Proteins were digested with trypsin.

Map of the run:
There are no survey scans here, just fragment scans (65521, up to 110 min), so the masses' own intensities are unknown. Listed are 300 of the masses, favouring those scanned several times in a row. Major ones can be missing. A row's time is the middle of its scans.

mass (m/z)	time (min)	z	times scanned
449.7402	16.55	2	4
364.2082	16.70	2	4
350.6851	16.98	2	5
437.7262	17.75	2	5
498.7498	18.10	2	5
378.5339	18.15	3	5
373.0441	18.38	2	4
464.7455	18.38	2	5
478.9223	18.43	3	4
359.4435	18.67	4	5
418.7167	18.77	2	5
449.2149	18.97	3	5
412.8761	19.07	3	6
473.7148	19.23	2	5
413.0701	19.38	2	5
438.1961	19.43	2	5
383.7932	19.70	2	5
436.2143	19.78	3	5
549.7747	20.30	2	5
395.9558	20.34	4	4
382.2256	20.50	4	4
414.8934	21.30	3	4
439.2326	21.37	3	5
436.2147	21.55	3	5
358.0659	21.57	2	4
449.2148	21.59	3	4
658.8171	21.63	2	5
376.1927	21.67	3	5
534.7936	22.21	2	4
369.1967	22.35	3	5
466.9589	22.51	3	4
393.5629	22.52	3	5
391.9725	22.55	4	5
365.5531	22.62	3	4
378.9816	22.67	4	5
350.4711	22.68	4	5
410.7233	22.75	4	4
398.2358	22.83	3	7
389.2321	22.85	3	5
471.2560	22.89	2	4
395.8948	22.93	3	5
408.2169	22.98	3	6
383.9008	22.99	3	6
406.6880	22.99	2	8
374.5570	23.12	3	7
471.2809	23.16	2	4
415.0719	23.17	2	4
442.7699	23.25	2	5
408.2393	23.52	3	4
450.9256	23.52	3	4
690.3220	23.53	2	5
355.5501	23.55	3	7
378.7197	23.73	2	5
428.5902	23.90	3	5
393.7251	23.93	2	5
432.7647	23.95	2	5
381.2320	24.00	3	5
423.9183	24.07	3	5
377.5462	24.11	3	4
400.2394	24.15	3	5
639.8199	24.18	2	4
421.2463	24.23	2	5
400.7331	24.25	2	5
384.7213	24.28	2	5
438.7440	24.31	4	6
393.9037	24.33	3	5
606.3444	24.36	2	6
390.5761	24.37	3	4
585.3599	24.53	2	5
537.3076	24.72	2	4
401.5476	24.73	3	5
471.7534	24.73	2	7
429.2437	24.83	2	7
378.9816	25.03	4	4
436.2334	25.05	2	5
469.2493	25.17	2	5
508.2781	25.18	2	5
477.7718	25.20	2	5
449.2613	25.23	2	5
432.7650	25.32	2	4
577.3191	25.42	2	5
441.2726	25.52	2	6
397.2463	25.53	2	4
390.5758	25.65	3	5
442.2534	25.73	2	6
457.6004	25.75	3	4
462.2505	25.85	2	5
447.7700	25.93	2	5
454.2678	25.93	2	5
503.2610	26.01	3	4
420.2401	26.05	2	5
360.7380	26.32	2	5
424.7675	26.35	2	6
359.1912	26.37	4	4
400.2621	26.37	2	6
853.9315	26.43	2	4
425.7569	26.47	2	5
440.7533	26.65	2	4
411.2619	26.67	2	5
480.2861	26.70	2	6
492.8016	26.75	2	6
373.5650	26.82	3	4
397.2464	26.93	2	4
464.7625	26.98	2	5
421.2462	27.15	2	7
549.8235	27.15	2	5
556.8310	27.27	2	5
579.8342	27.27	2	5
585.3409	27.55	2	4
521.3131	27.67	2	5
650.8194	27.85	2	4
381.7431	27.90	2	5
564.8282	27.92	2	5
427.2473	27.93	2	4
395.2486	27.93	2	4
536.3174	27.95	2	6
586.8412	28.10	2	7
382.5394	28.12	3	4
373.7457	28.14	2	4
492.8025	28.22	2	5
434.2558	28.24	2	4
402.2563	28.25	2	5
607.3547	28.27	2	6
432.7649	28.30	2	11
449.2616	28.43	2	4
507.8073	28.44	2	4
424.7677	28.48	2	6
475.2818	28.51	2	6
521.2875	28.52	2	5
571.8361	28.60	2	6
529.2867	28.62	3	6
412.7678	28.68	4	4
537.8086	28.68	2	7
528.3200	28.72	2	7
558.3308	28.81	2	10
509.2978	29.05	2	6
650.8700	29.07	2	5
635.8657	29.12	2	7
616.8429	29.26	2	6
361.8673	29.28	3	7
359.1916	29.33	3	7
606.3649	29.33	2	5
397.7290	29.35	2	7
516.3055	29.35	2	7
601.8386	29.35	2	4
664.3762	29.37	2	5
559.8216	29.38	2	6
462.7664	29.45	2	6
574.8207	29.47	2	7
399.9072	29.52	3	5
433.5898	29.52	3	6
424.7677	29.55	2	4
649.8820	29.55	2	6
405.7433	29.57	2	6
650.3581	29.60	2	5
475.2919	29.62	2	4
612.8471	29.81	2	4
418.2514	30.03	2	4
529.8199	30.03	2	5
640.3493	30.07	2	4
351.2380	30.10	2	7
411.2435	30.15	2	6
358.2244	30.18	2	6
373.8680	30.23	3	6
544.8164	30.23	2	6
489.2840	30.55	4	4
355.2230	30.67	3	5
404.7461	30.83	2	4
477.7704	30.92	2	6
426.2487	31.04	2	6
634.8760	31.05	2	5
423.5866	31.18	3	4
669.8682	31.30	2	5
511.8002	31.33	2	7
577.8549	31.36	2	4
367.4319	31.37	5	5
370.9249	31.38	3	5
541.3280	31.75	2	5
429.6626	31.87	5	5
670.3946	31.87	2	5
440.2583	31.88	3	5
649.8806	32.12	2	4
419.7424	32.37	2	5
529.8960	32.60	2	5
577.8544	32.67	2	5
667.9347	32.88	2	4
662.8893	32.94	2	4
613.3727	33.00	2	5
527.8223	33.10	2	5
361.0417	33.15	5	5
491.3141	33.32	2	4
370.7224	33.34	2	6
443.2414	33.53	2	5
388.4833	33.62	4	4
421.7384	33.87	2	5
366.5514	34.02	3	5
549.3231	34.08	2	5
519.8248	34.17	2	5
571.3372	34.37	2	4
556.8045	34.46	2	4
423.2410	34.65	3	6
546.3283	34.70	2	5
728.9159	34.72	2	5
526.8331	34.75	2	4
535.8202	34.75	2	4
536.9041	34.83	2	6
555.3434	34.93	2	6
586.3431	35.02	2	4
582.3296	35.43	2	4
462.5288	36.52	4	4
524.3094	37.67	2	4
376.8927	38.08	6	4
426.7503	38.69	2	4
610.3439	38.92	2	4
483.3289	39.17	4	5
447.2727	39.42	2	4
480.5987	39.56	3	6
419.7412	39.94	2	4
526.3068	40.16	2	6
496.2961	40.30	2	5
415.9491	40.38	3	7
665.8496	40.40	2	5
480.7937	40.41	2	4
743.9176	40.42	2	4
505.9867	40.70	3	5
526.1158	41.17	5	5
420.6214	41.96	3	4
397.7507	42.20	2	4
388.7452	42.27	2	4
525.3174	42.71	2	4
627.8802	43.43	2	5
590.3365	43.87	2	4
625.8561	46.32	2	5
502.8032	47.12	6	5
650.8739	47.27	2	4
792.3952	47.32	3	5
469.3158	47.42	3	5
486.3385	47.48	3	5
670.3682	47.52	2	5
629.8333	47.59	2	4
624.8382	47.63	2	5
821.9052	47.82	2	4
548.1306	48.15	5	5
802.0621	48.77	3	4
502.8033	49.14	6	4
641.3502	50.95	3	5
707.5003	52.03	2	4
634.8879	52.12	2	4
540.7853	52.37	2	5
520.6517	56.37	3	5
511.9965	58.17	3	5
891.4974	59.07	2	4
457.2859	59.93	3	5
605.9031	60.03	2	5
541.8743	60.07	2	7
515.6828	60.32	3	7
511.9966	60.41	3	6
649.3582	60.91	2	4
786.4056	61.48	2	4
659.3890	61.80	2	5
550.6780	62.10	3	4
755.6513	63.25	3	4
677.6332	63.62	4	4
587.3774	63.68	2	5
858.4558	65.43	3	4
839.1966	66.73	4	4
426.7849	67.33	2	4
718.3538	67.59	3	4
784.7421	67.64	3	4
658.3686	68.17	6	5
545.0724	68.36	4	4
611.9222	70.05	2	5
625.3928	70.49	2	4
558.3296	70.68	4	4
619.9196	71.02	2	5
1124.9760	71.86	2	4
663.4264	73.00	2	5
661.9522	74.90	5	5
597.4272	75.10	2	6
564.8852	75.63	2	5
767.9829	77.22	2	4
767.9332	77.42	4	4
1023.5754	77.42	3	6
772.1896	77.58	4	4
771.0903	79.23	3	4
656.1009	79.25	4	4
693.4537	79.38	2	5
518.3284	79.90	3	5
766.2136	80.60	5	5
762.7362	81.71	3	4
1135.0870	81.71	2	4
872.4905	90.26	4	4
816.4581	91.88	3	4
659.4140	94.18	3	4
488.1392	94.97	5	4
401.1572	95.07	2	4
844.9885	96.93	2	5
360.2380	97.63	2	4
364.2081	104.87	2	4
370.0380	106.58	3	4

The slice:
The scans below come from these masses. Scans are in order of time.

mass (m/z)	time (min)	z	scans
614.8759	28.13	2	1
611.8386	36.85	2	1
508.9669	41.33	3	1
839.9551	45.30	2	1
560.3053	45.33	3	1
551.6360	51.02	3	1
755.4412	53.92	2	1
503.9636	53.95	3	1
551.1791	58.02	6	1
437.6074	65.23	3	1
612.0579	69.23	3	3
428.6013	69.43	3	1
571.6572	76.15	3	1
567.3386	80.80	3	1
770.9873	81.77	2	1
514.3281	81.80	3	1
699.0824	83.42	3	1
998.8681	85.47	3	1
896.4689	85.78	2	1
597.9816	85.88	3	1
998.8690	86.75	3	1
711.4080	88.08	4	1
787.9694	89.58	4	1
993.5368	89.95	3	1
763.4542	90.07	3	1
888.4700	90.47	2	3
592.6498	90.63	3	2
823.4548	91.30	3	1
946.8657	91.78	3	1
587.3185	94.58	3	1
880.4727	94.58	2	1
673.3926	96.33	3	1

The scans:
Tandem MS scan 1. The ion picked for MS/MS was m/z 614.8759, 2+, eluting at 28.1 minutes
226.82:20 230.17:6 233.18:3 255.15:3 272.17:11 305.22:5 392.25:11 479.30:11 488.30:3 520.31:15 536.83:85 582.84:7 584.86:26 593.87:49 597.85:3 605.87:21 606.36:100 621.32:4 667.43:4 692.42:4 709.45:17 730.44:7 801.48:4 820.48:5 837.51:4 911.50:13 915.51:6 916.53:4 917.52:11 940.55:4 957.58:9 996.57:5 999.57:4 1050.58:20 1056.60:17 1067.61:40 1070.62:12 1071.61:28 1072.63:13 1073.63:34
Candidate peptides:
1. (+304.21)-SQPIARPR	firm, 99%
Assignments:
m/z 255.15: y2-NH3
m/z 272.17: y2
m/z 305.22: intact tag
m/z 392.25: b1
m/z 479.30: b6^2
m/z 520.31: b2
m/z 605.87: parent-H2O^2
m/z 606.36: parent-NH3^2
m/z 692.42: y6-NH3
m/z 709.45: y6
m/z 730.44: b4
m/z 801.48: b5
m/z 820.48: y7-NH3
m/z 837.51: y7
m/z 940.55: b6-NH3
m/z 957.58: b6

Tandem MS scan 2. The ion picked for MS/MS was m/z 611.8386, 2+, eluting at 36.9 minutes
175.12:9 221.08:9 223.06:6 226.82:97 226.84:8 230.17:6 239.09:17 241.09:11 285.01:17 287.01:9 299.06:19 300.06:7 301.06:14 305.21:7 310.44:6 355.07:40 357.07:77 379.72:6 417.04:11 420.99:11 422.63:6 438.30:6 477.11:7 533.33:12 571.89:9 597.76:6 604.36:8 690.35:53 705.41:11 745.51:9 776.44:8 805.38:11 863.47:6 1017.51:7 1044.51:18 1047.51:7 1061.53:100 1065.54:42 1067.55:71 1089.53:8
Candidate peptides:
1. (+304.21)-LDATASQGR	good, 90%
Assignments:
m/z 175.12: y1
m/z 305.21: intact tag
m/z 533.33: b2
m/z 604.36: b3
m/z 690.35: y7
m/z 705.41: b4
m/z 776.44: b5
m/z 805.38: y8
m/z 863.47: b6

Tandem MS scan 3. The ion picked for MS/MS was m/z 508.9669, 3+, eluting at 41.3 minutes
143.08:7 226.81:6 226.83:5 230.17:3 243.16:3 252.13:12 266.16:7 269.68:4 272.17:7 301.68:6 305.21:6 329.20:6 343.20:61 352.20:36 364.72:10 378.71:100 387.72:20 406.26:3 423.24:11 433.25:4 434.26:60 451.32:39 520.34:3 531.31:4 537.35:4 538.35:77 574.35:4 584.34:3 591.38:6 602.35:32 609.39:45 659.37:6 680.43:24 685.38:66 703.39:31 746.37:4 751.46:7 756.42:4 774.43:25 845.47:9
Candidate peptides:
1. (+304.21)-EPATAAAASK(+304.21)	firm, 99%
Assignments:
m/z 143.08: int. AA
m/z 269.68: y2^2
m/z 305.21: intact tag
m/z 406.26: a1
m/z 434.26: b1
m/z 451.32: y1
m/z 520.34: y2-H2O
m/z 531.31: b2
m/z 538.35: y2
m/z 574.35: a3
m/z 584.34: b3-H2O
m/z 591.38: y3-H2O
m/z 602.35: b3
m/z 609.39: y3
m/z 680.43: y4
m/z 685.38: b4-H2O
m/z 703.39: b4
m/z 751.46: y5
m/z 756.42: b5-H2O
m/z 774.43: b5
m/z 845.47: b6

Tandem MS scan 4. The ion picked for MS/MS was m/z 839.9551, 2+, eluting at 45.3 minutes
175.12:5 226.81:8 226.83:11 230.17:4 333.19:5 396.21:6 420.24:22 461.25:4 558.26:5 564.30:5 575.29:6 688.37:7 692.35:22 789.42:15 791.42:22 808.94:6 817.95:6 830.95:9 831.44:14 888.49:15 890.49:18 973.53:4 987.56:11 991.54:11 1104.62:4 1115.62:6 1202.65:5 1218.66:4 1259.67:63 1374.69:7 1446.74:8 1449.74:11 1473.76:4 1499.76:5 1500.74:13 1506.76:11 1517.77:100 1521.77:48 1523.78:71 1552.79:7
Candidate peptides:
1. (+304.21)-DGSQVVTLNQGTR	firm, 99%
Assignments:
m/z 175.12: y1
m/z 333.19: y3
m/z 420.24: b1
m/z 461.25: y4
m/z 558.26: y5-NH3
m/z 564.30: b3
m/z 575.29: y5
m/z 688.37: y6
m/z 692.35: b4
m/z 789.42: y7
m/z 791.42: b5
m/z 830.95: parent-H2O^2
m/z 831.44: parent-NH3^2
m/z 888.49: y8
m/z 890.49: b6
m/z 973.53: b7-H2O
m/z 987.56: y9
m/z 991.54: b7
m/z 1104.62: b8
m/z 1115.62: y10
m/z 1202.65: y11
m/z 1218.66: b9
m/z 1259.67: y12

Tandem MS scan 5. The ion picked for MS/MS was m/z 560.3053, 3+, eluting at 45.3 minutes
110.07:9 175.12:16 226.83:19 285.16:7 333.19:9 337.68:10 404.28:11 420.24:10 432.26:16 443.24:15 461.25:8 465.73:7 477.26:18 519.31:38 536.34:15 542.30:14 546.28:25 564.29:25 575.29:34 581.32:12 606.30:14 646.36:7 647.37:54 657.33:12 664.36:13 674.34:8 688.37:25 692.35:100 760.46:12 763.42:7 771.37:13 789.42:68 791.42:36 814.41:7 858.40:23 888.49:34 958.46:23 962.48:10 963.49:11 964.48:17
Same neutral mass as scan 4, in a different charge state and at about the same time. Shared peaks include scan 4's b5, y1, y3, y4, y5, y6, y7 and y8.
Candidate peptides:
1. (+304.21)-DGSQVVTLNQGTR	firm, 99%
Assignments:
m/z 175.12: y1
m/z 333.19: y3
m/z 420.24: b1
m/z 443.24: y4-H2O
m/z 461.25: y4
m/z 477.26: b2
m/z 546.28: b3-H2O
m/z 564.29: b3
m/z 575.29: y5
m/z 664.36: a4
m/z 674.34: b4-H2O
m/z 688.37: y6
m/z 692.35: b4
m/z 763.42: a5
m/z 789.42: y7
m/z 791.42: b5
m/z 888.49: y8

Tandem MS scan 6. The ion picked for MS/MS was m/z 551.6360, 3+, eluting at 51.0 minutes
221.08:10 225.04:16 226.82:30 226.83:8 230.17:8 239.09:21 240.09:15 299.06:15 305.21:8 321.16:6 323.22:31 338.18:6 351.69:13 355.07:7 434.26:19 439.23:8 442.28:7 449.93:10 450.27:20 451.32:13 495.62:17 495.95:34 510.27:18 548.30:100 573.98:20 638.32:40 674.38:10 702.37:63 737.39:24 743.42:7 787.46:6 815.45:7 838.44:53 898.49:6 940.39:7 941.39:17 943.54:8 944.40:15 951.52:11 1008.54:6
Candidate peptides:
1. (+304.21)-ENPGITVQATYR	firm, 99%
Assignments:
m/z 305.21: intact tag
m/z 321.16: y2-NH3
m/z 338.18: y2
m/z 434.26: b1
m/z 439.23: y3
m/z 510.27: y4
m/z 548.30: b2
m/z 638.32: y5
m/z 702.37: b4
m/z 737.39: y6
m/z 787.46: a5
m/z 815.45: b5
m/z 838.44: y7
m/z 898.49: b6-H2O
m/z 951.52: y8
m/z 1008.54: y9

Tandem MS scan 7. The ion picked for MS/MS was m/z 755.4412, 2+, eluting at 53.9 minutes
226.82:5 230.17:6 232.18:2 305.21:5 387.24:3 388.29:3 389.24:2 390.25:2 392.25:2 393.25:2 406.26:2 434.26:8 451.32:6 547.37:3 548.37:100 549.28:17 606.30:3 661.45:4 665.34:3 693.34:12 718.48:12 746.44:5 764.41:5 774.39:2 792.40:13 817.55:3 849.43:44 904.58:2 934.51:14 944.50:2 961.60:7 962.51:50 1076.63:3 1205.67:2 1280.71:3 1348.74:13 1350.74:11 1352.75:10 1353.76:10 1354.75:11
Candidate peptides:
1. (+304.21)-EDGSVGIPK(+304.21)	firm, 99%
Assignments:
m/z 305.21: intact tag
m/z 406.26: a1
m/z 434.26: b1
m/z 451.32: y1
m/z 548.37: y2
m/z 549.28: b2
m/z 606.30: b3
m/z 661.45: y3
m/z 665.34: a4
m/z 693.34: b4
m/z 718.48: y4
m/z 746.44: parent-H2O^2
m/z 764.41: a5
m/z 774.39: b5-H2O
m/z 792.40: b5
m/z 817.55: y5
m/z 849.43: b6
m/z 904.58: y6
m/z 934.51: a7
m/z 944.50: b7-H2O
m/z 961.60: y7
m/z 962.51: b7
m/z 1076.63: y8

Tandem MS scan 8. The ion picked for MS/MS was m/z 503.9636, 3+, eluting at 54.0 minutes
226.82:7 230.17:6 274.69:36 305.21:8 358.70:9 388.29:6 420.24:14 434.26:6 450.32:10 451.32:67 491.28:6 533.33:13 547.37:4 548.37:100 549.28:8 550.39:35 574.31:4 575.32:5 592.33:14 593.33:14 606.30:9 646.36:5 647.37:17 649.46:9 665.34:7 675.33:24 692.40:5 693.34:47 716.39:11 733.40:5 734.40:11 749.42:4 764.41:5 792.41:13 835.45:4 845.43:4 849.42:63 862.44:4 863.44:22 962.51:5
Same neutral mass as scan 7, at another charge and at about the same time. Shared peaks include scan 7's b2, b3, b4, b5, b6, b7, y1 and y2.
Candidate peptides:
1. (+304.21)-EDGSVGIPK(+304.21)	firm, 99%
Assignments:
m/z 274.69: y2^2
m/z 305.21: intact tag
m/z 434.26: b1
m/z 451.32: y1
m/z 548.37: y2
m/z 549.28: b2
m/z 606.30: b3
m/z 665.34: a4
m/z 675.33: b4-H2O
m/z 693.34: b4
m/z 764.41: a5
m/z 792.41: b5
m/z 849.42: b6
m/z 962.51: b7

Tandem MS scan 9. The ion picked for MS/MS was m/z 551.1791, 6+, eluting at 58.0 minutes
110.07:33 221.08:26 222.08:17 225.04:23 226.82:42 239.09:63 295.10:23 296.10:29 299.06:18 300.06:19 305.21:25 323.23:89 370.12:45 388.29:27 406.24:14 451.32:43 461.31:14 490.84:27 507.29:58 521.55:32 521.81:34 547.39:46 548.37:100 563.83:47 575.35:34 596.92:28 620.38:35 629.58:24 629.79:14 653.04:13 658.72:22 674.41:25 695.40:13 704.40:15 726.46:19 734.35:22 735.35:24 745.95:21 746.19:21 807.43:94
Candidate peptides: no peptide assigned

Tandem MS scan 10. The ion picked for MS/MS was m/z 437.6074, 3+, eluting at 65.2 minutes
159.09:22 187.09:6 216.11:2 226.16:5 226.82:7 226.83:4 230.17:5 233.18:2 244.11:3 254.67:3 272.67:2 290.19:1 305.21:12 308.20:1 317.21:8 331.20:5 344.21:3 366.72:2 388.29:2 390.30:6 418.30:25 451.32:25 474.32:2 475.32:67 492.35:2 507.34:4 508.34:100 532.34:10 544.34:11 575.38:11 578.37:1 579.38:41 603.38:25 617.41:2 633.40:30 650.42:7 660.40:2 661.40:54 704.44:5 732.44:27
Candidate peptides:
1. (+304.21)-LGWAAGK(+304.21)	firm, 99%
Assignments:
m/z 159.09: imm(W)
m/z 216.11: int. GW-CO
m/z 226.16: y1^2
m/z 244.11: int. GW
m/z 254.67: y2^2
m/z 290.19: y3^2
m/z 305.21: intact tag
m/z 390.30: a1
m/z 418.30: b1
m/z 451.32: y1
m/z 475.32: b2
m/z 508.34: y2
m/z 579.38: y3
m/z 633.40: a3
m/z 650.42: y4
m/z 661.40: b3
m/z 704.44: a4
m/z 732.44: b4

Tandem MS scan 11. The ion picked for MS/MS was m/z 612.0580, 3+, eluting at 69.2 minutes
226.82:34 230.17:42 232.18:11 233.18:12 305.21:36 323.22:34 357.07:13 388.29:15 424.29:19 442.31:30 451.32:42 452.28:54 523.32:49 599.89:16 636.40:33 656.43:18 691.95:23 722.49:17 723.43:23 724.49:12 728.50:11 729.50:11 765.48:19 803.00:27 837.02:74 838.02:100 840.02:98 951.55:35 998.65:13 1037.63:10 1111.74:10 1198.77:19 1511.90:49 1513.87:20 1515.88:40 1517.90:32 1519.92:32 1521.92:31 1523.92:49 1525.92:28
Candidate peptides:
1. (+304.21)-FAISIDK(+304.21)K(+304.21)	firm, 99%
Assignments:
m/z 305.21: intact tag
m/z 424.29: a1
m/z 442.31: y2^2
m/z 451.32: y1
m/z 452.28: b1
m/z 523.32: b2
m/z 599.89: y5^2
m/z 636.40: b3
m/z 656.43: y6^2
m/z 691.95: y7^2
m/z 723.43: b4
m/z 951.55: b6
m/z 998.65: y3
m/z 1111.74: y4
m/z 1198.77: y5

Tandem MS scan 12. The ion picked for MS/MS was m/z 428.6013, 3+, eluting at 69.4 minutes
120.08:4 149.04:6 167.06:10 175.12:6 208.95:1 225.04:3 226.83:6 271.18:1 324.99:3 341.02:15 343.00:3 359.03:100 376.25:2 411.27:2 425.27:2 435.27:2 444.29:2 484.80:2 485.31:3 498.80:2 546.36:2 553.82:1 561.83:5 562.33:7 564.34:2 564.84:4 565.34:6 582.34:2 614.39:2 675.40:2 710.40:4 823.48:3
Candidate peptides:
1. (+304.21)-RLGAFFIR	good, 90%
Assignments:
m/z 120.08: imm(F)
m/z 175.12: y1
m/z 271.18: y2-NH3
m/z 425.27: b5^2
m/z 435.27: y3
m/z 498.80: b6^2
m/z 582.34: y4
m/z 614.39: b3-NH3
m/z 710.40: y6
m/z 823.48: y7

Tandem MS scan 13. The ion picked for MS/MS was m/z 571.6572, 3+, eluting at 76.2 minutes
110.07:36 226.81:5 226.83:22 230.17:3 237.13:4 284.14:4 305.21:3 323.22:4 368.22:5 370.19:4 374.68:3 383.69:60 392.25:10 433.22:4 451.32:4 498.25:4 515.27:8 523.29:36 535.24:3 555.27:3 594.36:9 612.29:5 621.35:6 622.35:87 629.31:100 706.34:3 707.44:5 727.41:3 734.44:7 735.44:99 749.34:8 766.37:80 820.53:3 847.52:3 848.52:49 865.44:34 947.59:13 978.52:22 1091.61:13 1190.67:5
Candidate peptides:
1. (+304.21)-SMVLLVHGGPWGR	firm, 99%
Assignments:
m/z 110.07: imm(H)
m/z 237.13: int. VH
m/z 284.14: int. PW
m/z 305.21: intact tag
m/z 383.69: y7^2
m/z 392.25: b1
m/z 433.22: y8^2
m/z 498.25: y4-NH3
m/z 515.27: y4
m/z 523.29: b2
m/z 555.27: y5-NH3
m/z 594.36: a3
m/z 612.29: y6-NH3
m/z 622.35: b3
m/z 629.31: y6
m/z 707.44: a4
m/z 735.44: b4
m/z 749.34: y7-NH3
m/z 766.37: y7
m/z 820.53: a5
m/z 848.52: b5
m/z 865.44: y8
m/z 947.59: b6
m/z 978.52: y9
m/z 1091.61: y10
m/z 1190.67: y11

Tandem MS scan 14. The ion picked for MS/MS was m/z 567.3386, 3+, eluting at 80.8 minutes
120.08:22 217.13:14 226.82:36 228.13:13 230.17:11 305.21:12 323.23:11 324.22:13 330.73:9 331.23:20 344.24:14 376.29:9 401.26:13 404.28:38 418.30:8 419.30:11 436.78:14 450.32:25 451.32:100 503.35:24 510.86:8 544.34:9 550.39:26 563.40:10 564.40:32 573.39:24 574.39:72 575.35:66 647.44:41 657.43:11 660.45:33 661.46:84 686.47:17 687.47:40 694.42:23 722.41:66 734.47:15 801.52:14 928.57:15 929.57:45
Candidate peptides:
1. (+304.21)-VGNFPFSPVK(+304.21)	firm, 99%
Assignments:
m/z 120.08: imm(F)
m/z 305.21: intact tag
m/z 324.22: y3^2
m/z 376.29: a1
m/z 404.28: b1
m/z 451.32: y1
m/z 550.39: y2
m/z 575.35: b3
m/z 647.44: y3
m/z 694.42: a4
m/z 722.41: b4
m/z 734.47: y4

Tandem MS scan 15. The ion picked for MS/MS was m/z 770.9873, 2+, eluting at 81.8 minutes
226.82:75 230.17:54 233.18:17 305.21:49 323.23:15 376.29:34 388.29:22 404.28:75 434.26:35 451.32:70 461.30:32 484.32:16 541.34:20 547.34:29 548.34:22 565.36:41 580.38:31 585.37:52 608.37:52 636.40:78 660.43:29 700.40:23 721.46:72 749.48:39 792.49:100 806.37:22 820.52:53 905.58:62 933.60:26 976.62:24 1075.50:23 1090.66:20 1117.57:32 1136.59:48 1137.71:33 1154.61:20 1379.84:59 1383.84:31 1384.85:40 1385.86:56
Candidate peptides:
1. (+304.21)-VGFLAIANK(+304.21)	firm, 99%
Assignments:
m/z 305.21: intact tag
m/z 376.29: a1
m/z 404.28: b1
m/z 451.32: y1
m/z 461.30: b2
m/z 548.34: y2-NH3
m/z 565.36: y2
m/z 580.38: a3
m/z 608.37: b3
m/z 636.40: y3
m/z 721.46: b4
m/z 749.48: y4
m/z 792.49: b5
m/z 820.52: y5
m/z 905.58: b6
m/z 933.60: y6
m/z 976.62: b7
m/z 1090.66: b8

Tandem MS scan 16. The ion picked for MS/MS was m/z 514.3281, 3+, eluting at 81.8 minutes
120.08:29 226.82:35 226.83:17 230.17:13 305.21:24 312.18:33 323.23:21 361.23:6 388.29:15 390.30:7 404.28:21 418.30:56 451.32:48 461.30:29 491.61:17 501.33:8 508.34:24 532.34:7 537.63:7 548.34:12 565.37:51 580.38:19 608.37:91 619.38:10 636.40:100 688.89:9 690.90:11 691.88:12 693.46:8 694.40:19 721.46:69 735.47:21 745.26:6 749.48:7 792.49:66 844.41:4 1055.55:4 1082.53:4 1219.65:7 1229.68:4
Same neutral mass as scan 15, at another charge and at about the same time. The peaks in common include that scan's b1, b2, b3, b4, b5, y1, y3 and y4.
Candidate peptides:
1. (+304.21)-VGFLAIANK(+304.21)	firm, 99%
Assignments:
m/z 120.08: imm(F)
m/z 305.21: intact tag
m/z 404.28: b1
m/z 451.32: y1
m/z 461.30: b2
m/z 548.34: y2-NH3
m/z 580.38: a3
m/z 608.37: b3
m/z 619.38: y3-NH3
m/z 636.40: y3
m/z 693.46: a4
m/z 721.46: b4
m/z 749.48: y4
m/z 792.49: b5

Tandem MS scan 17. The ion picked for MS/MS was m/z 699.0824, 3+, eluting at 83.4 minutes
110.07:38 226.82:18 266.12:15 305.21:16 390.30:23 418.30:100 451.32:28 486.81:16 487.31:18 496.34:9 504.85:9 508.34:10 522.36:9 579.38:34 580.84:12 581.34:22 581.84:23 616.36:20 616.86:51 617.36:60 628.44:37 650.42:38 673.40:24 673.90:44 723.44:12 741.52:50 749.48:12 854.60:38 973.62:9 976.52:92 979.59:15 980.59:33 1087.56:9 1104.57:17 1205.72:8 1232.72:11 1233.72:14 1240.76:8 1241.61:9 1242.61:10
Candidate peptides:
1. (+304.21)-IPLLIHQPSYNLLNR	good, 90%
Assignments:
m/z 110.07: imm(H)
m/z 266.12: int. HQ
m/z 305.21: intact tag
m/z 390.30: a1
m/z 418.30: b1
m/z 496.34: b6^2
m/z 628.44: b3
m/z 741.52: b4
m/z 854.60: b5
m/z 976.52: y8
m/z 1087.56: y9-NH3
m/z 1104.57: y9

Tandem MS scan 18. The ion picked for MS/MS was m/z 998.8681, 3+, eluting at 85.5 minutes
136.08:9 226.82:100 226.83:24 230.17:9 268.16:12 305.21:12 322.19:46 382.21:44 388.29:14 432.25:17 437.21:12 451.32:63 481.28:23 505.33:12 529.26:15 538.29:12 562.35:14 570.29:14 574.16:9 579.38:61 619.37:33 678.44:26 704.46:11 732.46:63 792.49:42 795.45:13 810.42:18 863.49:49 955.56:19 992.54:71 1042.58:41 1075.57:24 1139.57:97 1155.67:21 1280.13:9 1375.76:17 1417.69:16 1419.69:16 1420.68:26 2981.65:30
Candidate peptides:
1. (+304.21)-SINLMEM(+15.99)PGLNVGYLSYNVQK(+304.21)	firm, 99%
Assignments:
m/z 136.08: imm(Y)
m/z 268.16: int. PGL
m/z 305.21: intact tag
m/z 382.21: int. PGLN
m/z 451.32: y1
m/z 481.28: int. PGLNV
m/z 505.33: b2
m/z 538.29: int. PGLNVG
m/z 562.35: y2-NH3
m/z 579.38: y2
m/z 619.37: b3
m/z 678.44: y3
m/z 704.46: a4
m/z 732.46: b4
m/z 792.49: y4
m/z 863.49: b5
m/z 955.56: y5
m/z 992.54: b6
m/z 1042.58: y6
m/z 1075.57: b7-CH4SO
m/z 1139.57: b7
m/z 1155.67: y7
m/z 1375.76: y9

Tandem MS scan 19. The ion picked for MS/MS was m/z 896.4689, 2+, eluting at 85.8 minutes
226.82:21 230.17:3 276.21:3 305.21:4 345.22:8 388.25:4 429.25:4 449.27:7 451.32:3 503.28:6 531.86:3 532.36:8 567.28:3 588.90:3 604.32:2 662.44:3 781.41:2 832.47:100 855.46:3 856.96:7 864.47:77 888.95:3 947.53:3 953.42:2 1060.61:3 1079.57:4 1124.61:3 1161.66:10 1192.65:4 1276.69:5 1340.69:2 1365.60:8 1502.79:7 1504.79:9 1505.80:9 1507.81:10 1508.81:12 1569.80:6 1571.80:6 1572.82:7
Candidate peptides:
1. (+304.21)-M(+15.99)DTISQFLTM(+15.99)IR	good, 90%
Assignments:
m/z 305.21: intact tag
m/z 503.28: b2-CH4SO
m/z 567.28: b2
m/z 604.32: y10-H2O^2
m/z 781.41: b4
m/z 864.47: parent-CH4SO^2
m/z 947.53: y8-CH4SO
m/z 1060.61: y9-CH4SO
m/z 1079.57: b7-CH4SO
m/z 1124.61: y9
m/z 1161.66: y10-CH4SO
m/z 1192.65: b8-CH4SO
m/z 1276.69: y11-CH4SO
m/z 1340.69: y11

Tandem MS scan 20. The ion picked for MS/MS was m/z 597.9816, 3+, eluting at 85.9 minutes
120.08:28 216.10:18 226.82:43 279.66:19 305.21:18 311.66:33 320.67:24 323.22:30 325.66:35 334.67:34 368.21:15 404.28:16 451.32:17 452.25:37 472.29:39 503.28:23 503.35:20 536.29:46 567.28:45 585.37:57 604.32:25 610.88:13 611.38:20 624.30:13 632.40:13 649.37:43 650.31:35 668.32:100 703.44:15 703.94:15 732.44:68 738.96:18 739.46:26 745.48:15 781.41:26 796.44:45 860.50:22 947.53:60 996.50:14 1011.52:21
Candidate peptides:
1. (+304.21)-M(+15.99)DTISQFLTM(+15.99)IR	firm, 99%
Assignments:
m/z 120.08: imm(F)
m/z 305.21: intact tag
m/z 452.25: b1
m/z 472.29: y4-CH4SO
m/z 503.28: b2-CH4SO
m/z 536.29: y4
m/z 567.28: b2
m/z 585.37: y5-CH4SO
m/z 604.32: y10-H2O^2
m/z 649.37: y5
m/z 650.31: b3-H2O
m/z 668.32: b3
m/z 732.44: y6-CH4SO
m/z 781.41: b4
m/z 796.44: y6
m/z 860.50: y7-CH4SO
m/z 947.53: y8-CH4SO
m/z 996.50: b6
m/z 1011.52: y8

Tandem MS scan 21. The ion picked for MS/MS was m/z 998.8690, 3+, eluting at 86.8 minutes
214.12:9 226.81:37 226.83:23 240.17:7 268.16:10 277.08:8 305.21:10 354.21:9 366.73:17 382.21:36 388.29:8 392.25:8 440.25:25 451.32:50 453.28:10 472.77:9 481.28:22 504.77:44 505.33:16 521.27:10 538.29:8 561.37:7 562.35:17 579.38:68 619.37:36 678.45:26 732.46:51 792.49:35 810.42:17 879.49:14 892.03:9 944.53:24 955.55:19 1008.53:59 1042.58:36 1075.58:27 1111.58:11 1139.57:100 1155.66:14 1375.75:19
Same precursor as scan 18. A modification may sit on another residue here, which would move the fragments between the two sites. Recurring here: that scan's y1, y2, y3, y4, y5, y6, y7 and y9.
Candidate peptides:
1. (+304.21)-SINLM(+15.99)EMPGLNVGYLSYNVQK(+304.21)	firm, 99%
Assignments:
m/z 214.12: int. NV
m/z 268.16: int. PGL
m/z 277.08: int. M(+15.99)E
m/z 305.21: intact tag
m/z 382.21: int. PGLN
m/z 392.25: b1
m/z 451.32: y1
m/z 481.28: int. PGLNV
m/z 505.33: b2
m/z 538.29: int. PGLNVG
m/z 561.37: y2-H2O
m/z 562.35: y2-NH3
m/z 579.38: y2
m/z 619.37: b3
m/z 678.45: y3
m/z 732.46: b4
m/z 792.49: y4
m/z 879.49: b5
m/z 944.53: b6-CH4SO
m/z 955.55: y5
m/z 1008.53: b6
m/z 1042.58: y6
m/z 1075.58: b7-CH4SO
m/z 1111.58: a7
m/z 1139.57: b7
m/z 1155.66: y7
m/z 1375.75: y9

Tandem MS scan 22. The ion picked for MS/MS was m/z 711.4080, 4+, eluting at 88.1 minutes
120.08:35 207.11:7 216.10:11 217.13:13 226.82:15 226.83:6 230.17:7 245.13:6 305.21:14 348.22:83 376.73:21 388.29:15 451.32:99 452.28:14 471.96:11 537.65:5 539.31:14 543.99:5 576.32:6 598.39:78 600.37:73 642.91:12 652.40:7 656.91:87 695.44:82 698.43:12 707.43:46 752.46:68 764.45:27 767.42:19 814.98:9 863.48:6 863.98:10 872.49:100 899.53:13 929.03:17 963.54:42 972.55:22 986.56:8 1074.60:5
Candidate peptides:
1. (+304.21)-FSIDK(+304.21)LTNTDLSFGPFK(+304.21)	firm, 99%
Assignments:
m/z 120.08: imm(F)
m/z 216.10: int. TN
m/z 217.13: int. PF-CO
m/z 245.13: int. PF
m/z 305.21: intact tag
m/z 348.22: y3^2
m/z 376.73: y4^2
m/z 451.32: y1
m/z 452.28: b1
m/z 539.31: b2
m/z 598.39: y2
m/z 600.37: b5^2
m/z 652.40: b3
m/z 656.91: b6^2
m/z 695.44: y3
m/z 698.43: b7-H2O^2
m/z 707.43: b7^2
m/z 752.46: y4
m/z 764.45: b8^2
m/z 767.42: b4
m/z 814.98: b9^2
m/z 863.48: b10-H2O^2
m/z 863.98: b10-NH3^2
m/z 872.49: b10^2
m/z 899.53: y5
m/z 929.03: b11^2
m/z 963.54: b12-H2O^2
m/z 972.55: b12^2
m/z 986.56: y6
m/z 1074.60: b14^2

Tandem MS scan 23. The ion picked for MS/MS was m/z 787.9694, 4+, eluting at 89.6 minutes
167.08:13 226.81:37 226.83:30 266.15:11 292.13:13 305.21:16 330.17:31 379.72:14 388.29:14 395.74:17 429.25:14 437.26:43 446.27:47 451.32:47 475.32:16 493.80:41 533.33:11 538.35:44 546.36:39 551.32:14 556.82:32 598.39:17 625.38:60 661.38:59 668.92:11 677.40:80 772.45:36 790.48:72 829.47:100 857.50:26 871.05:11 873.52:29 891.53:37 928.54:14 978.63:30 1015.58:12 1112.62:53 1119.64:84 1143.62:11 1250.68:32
Candidate peptides:
1. (+304.21)-DIQPVYQFLTTQK(+304.21)PGLIFK(+304.21)	good, 90%
Assignments:
m/z 305.21: intact tag
m/z 451.32: y1
m/z 533.33: b2
m/z 598.39: y2
m/z 661.38: b3
m/z 857.50: b5
m/z 871.05: y10^2
m/z 978.63: y6
Likely also present: (+304.21)-GIAMLTIDMPSVGFSSK(+304.21)/3 at m/z 788.11, with b2 475.32, y2 538.35, b3 546.36, y3 625.38, b4 677.40, y4 772.45, b5 790.48, y5 829.47, b6 891.53, y6 928.54, y7 1015.58, y8 1112.62, b8 1119.64, b9 1250.68

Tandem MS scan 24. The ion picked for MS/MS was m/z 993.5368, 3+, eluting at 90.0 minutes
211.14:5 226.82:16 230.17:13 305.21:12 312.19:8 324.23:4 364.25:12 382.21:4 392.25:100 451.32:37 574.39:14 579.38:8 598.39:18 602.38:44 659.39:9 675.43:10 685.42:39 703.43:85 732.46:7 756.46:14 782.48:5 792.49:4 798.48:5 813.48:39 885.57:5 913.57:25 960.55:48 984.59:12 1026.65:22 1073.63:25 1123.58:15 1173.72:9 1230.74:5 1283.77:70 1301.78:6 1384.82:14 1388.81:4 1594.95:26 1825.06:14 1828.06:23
Compared with scan 18, this peptide measures about 15.99 Da lighter. Shared peaks include scan 18's b4, y1, y2 and y4. Moved by the same mass: scan 18's b7 to 1123.58.
Candidate peptides:
1. (+304.21)-SINLMEMPGLNVGYLSYNVQK(+304.21)	good, 90%
Assignments:
m/z 305.21: intact tag
m/z 364.25: a1
m/z 382.21: int. PGLN
m/z 392.25: b1
m/z 451.32: y1
m/z 579.38: y2
m/z 732.46: b4
m/z 792.49: y4
m/z 1123.58: b7
Likely also present: (+304.21)-SPLTPIIFGASFK(+304.21)/2 at m/z 993.60, with y2 598.39, b3 602.38, y3 685.42, b4 703.43, y4 756.46, y5 813.48, b6 913.57, y6 960.55, b7 1026.65, y7 1073.63, b8 1173.72, b9 1230.74, y9 1283.77, b10 1301.78, y10 1384.82, b11 1388.81, y12 1594.95

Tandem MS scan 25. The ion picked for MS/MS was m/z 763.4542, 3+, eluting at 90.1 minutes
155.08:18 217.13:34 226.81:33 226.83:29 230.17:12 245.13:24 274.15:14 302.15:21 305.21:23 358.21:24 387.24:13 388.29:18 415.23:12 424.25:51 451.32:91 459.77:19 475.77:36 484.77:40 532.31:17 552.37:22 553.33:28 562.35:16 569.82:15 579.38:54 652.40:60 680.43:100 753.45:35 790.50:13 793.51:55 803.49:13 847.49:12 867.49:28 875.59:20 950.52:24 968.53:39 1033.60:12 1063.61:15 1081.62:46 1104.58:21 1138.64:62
Candidate peptides:
1. (+304.21)-TFVTNTLGPFLLTQK(+304.21)	firm, 99%
Assignments:
m/z 155.08: int. GP
m/z 217.13: int. PF-CO
m/z 245.13: int. PF
m/z 302.15: int. GPF
m/z 305.21: intact tag
m/z 358.21: int. PFL
m/z 415.23: int. LGPF
m/z 451.32: y1
m/z 553.33: b2
m/z 562.35: y2-NH3
m/z 579.38: y2
m/z 652.40: b3
m/z 680.43: y3
m/z 753.45: b4
m/z 793.51: y4
m/z 867.49: b5
m/z 950.52: b6-H2O
m/z 968.53: b6
m/z 1063.61: b7-H2O
m/z 1081.62: b7
m/z 1138.64: b8

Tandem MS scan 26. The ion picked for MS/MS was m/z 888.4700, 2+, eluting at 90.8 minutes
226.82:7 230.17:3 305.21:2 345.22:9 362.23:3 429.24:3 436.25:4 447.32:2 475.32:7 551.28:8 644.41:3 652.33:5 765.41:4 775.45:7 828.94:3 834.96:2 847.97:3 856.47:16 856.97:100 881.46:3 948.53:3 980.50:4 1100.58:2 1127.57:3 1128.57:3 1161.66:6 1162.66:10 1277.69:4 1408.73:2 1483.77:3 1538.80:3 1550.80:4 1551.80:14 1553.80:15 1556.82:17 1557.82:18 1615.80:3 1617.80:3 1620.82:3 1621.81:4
Compared with scan 20, the neutral mass is about 16.00 Da lighter. Shifted by that mass: scan 20's b1 to 436.25, b2 to 551.28, b3 to 652.33, b4 to 765.41, b6 to 980.50.
Candidate peptides:
1. (+304.21)-MDTISQFLTM(+15.99)IR	good, 90%
Assignments:
m/z 305.21: intact tag
m/z 436.25: b1
m/z 551.28: b2
m/z 652.33: b3
m/z 765.41: b4
m/z 856.47: parent-CH4SO^2
m/z 980.50: b6
m/z 1127.57: b7
m/z 1128.57: b7 13C
m/z 1161.66: y10-CH4SO

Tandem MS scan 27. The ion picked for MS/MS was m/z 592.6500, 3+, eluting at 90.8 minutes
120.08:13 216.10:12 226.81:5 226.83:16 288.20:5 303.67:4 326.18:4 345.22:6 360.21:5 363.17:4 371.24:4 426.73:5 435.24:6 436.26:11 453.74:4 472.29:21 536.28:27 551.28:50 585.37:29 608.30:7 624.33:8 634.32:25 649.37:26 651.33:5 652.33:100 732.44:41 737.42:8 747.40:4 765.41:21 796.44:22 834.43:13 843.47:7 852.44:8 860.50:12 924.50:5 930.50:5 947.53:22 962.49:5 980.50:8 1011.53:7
Same neutral mass as scan 26, at another charge and at about the same time. The peaks in common include scan 26's b1, b2, b3, b4 and b6.
Candidate peptides:
1. (+304.21)-MDTISQFLTM(+15.99)IR	firm, 99%
Assignments:
m/z 120.08: imm(F)
m/z 216.10: int. SQ
m/z 288.20: y2
m/z 363.17: int. SQF
m/z 371.24: y3-CH4SO
m/z 435.24: y3
m/z 436.26: b1
m/z 453.74: y7-H2O^2
m/z 472.29: y4-CH4SO
m/z 536.28: y4
m/z 551.28: b2
m/z 585.37: y5-CH4SO
m/z 624.33: a3
m/z 634.32: b3-H2O
m/z 649.37: y5
m/z 652.33: b3
m/z 732.44: y6-CH4SO
m/z 737.42: a4
m/z 747.40: b4-H2O
m/z 765.41: b4
m/z 796.44: y6
m/z 834.43: b5-H2O
m/z 852.44: b5
m/z 860.50: y7-CH4SO
m/z 924.50: y7
m/z 947.53: y8-CH4SO
m/z 962.49: b6-H2O
m/z 980.50: b6
m/z 1011.53: y8

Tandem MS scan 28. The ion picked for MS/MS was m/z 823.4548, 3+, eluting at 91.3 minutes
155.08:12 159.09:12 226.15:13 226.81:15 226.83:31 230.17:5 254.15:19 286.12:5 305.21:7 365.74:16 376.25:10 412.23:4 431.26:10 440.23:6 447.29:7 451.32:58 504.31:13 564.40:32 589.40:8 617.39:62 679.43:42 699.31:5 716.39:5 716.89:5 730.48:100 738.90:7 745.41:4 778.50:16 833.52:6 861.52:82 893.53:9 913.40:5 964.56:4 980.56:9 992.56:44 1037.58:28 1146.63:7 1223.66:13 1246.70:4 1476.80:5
Candidate peptides:
1. (+304.21)-AAGLLMMPGVWGSDVDIK(+304.21)	firm, 99%
Assignments:
m/z 155.08: int. PG
m/z 159.09: imm(W)
m/z 254.15: int. PGV
m/z 286.12: int. MPG
m/z 305.21: intact tag
m/z 376.25: b1
m/z 440.23: int. PGVW
m/z 447.29: b2
m/z 451.32: y1
m/z 504.31: b3
m/z 564.40: y2
m/z 589.40: a4
m/z 617.39: b4
m/z 679.43: y3
m/z 730.48: b5
m/z 738.90: y11^2
m/z 778.50: y4
m/z 833.52: a6
m/z 861.52: b6
m/z 893.53: y5
m/z 964.56: a7
m/z 980.56: y6
m/z 992.56: b7
m/z 1037.58: y7
m/z 1146.63: b9
m/z 1223.66: y8
m/z 1476.80: y11

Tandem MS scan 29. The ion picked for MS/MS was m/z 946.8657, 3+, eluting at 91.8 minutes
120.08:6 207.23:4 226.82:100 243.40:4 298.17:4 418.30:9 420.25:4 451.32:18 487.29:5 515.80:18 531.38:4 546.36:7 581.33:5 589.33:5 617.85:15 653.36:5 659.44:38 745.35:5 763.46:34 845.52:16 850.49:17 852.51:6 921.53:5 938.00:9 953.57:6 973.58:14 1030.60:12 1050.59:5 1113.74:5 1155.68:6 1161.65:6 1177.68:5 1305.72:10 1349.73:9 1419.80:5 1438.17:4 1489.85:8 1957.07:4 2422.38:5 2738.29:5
Candidate peptides:
1. (+304.21)-QLIWQGFGALAPSLMASPSQK(+304.21)	firm, 98%
Assignments:
m/z 120.08: imm(F)
m/z 298.17: int. PSL
m/z 451.32: y1
m/z 546.36: b2
m/z 617.85: y9-H2O^2
m/z 659.44: b3
m/z 763.46: y4
m/z 845.52: b4
m/z 850.49: y5
m/z 921.53: y6
m/z 973.58: b5
m/z 1030.60: b6
m/z 1177.68: b7
m/z 1305.72: b9
m/z 1349.73: y10
m/z 1489.85: b11

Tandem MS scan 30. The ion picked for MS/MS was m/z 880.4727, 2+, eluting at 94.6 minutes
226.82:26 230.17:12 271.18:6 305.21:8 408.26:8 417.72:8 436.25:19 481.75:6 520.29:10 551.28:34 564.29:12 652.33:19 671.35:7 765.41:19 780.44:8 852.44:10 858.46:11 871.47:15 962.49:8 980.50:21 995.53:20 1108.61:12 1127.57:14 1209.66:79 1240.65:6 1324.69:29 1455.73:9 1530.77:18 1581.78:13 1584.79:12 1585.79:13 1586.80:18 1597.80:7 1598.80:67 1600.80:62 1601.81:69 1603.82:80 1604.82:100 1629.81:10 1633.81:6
Relative to scan 26, this peptide measures about 15.99 Da lighter. Recurring here: scan 26's b1, b2, b3, b4, b6 and b7.
Candidate peptides:
1. (+304.21)-MDTISQFLTMIR	firm, 99%
Assignments:
m/z 271.18: y2-NH3
m/z 305.21: intact tag
m/z 408.26: a1
m/z 436.25: b1
m/z 520.29: y4
m/z 551.28: b2
m/z 652.33: b3
m/z 765.41: b4
m/z 780.44: y6
m/z 852.44: b5
m/z 871.47: parent-H2O^2
m/z 962.49: b6-H2O
m/z 980.50: b6
m/z 995.53: y8
m/z 1108.61: y9
m/z 1127.57: b7
m/z 1209.66: y10
m/z 1240.65: b8
m/z 1324.69: y11
m/z 1455.73: b10-NH3

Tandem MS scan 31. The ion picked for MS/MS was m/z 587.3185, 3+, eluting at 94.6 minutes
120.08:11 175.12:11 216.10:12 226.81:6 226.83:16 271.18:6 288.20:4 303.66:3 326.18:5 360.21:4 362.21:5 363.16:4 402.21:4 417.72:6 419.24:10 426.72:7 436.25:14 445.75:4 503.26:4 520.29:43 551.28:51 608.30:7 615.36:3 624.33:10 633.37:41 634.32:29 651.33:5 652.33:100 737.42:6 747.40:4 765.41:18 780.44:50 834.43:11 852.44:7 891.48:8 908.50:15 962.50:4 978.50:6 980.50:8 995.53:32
The same neutral mass as scan 30, at another charge and at about the same time. The peaks in common include scan 30's b2, b3, b4, b5, b6, y4, y6 and y8.
Candidate peptides:
1. (+304.21)-MDTISQFLTMIR	firm, 99%
Assignments:
m/z 120.08: imm(F)
m/z 175.12: y1
m/z 216.10: int. SQ
m/z 271.18: y2-NH3
m/z 288.20: y2
m/z 362.21: int. FLT
m/z 363.16: int. SQF
m/z 402.21: y3-NH3
m/z 419.24: y3
m/z 436.25: b1
m/z 445.75: y7-H2O^2
m/z 503.26: y4-NH3
m/z 520.29: y4
m/z 551.28: b2
m/z 615.36: y5-H2O
m/z 624.33: a3
m/z 633.37: y5
m/z 634.32: b3-H2O
m/z 652.33: b3
m/z 737.42: a4
m/z 747.40: b4-H2O
m/z 765.41: b4
m/z 780.44: y6
m/z 834.43: b5-H2O
m/z 852.44: b5
m/z 891.48: y7-NH3
m/z 908.50: y7
m/z 962.50: b6-H2O
m/z 978.50: y8-NH3
m/z 980.50: b6
m/z 995.53: y8

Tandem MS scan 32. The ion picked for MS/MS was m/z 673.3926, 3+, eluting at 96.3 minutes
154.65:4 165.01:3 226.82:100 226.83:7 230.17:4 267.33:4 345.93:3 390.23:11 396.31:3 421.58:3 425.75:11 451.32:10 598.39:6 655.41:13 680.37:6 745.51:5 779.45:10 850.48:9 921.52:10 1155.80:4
Candidate peptides:
1. (+304.21)-MIMVAALDTLGFK(+304.21)	firm, 99%
Assignments:
m/z 451.32: y1
m/z 598.39: y2
m/z 655.41: y3
m/z 680.37: b3
m/z 779.45: b4
m/z 850.48: b5
m/z 921.52: b6

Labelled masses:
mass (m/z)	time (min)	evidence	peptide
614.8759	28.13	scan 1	(+304.21)-SQPIARPR
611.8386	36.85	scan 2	(+304.21)-LDATASQGR
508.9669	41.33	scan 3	(+304.21)-EPATAAAASK(+304.21)
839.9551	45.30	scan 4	(+304.21)-DGSQVVTLNQGTR
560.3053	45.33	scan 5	(+304.21)-DGSQVVTLNQGTR
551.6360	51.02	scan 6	(+304.21)-ENPGITVQATYR
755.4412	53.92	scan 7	(+304.21)-EDGSVGIPK(+304.21)
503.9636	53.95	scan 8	(+304.21)-EDGSVGIPK(+304.21)
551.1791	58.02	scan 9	no label
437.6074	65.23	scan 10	(+304.21)-LGWAAGK(+304.21)
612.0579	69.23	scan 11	(+304.21)-FAISIDK(+304.21)K(+304.21)
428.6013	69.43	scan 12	(+304.21)-RLGAFFIR
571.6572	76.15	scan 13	(+304.21)-SMVLLVHGGPWGR
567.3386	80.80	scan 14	(+304.21)-VGNFPFSPVK(+304.21)
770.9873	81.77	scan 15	(+304.21)-VGFLAIANK(+304.21)
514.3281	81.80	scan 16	(+304.21)-VGFLAIANK(+304.21)
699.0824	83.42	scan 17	(+304.21)-IPLLIHQPSYNLLNR
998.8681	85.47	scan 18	(+304.21)-SINLMEM(+15.99)PGLNVGYLSYNVQK(+304.21)
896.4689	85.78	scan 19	(+304.21)-M(+15.99)DTISQFLTM(+15.99)IR
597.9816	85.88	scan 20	(+304.21)-M(+15.99)DTISQFLTM(+15.99)IR
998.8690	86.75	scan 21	(+304.21)-SINLM(+15.99)EMPGLNVGYLSYNVQK(+304.21)
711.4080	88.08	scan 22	(+304.21)-FSIDK(+304.21)LTNTDLSFGPFK(+304.21)
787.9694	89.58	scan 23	(+304.21)-DIQPVYQFLTTQK(+304.21)PGLIFK(+304.21)
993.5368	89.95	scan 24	(+304.21)-SINLMEMPGLNVGYLSYNVQK(+304.21)
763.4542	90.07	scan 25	(+304.21)-TFVTNTLGPFLLTQK(+304.21)
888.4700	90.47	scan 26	(+304.21)-MDTISQFLTM(+15.99)IR
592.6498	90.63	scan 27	(+304.21)-MDTISQFLTM(+15.99)IR
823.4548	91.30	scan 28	(+304.21)-AAGLLMMPGVWGSDVDIK(+304.21)
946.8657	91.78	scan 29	(+304.21)-QLIWQGFGALAPSLMASPSQK(+304.21)
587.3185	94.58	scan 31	(+304.21)-MDTISQFLTMIR
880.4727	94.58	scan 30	(+304.21)-MDTISQFLTMIR
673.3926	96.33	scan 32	(+304.21)-MIMVAALDTLGFK(+304.21)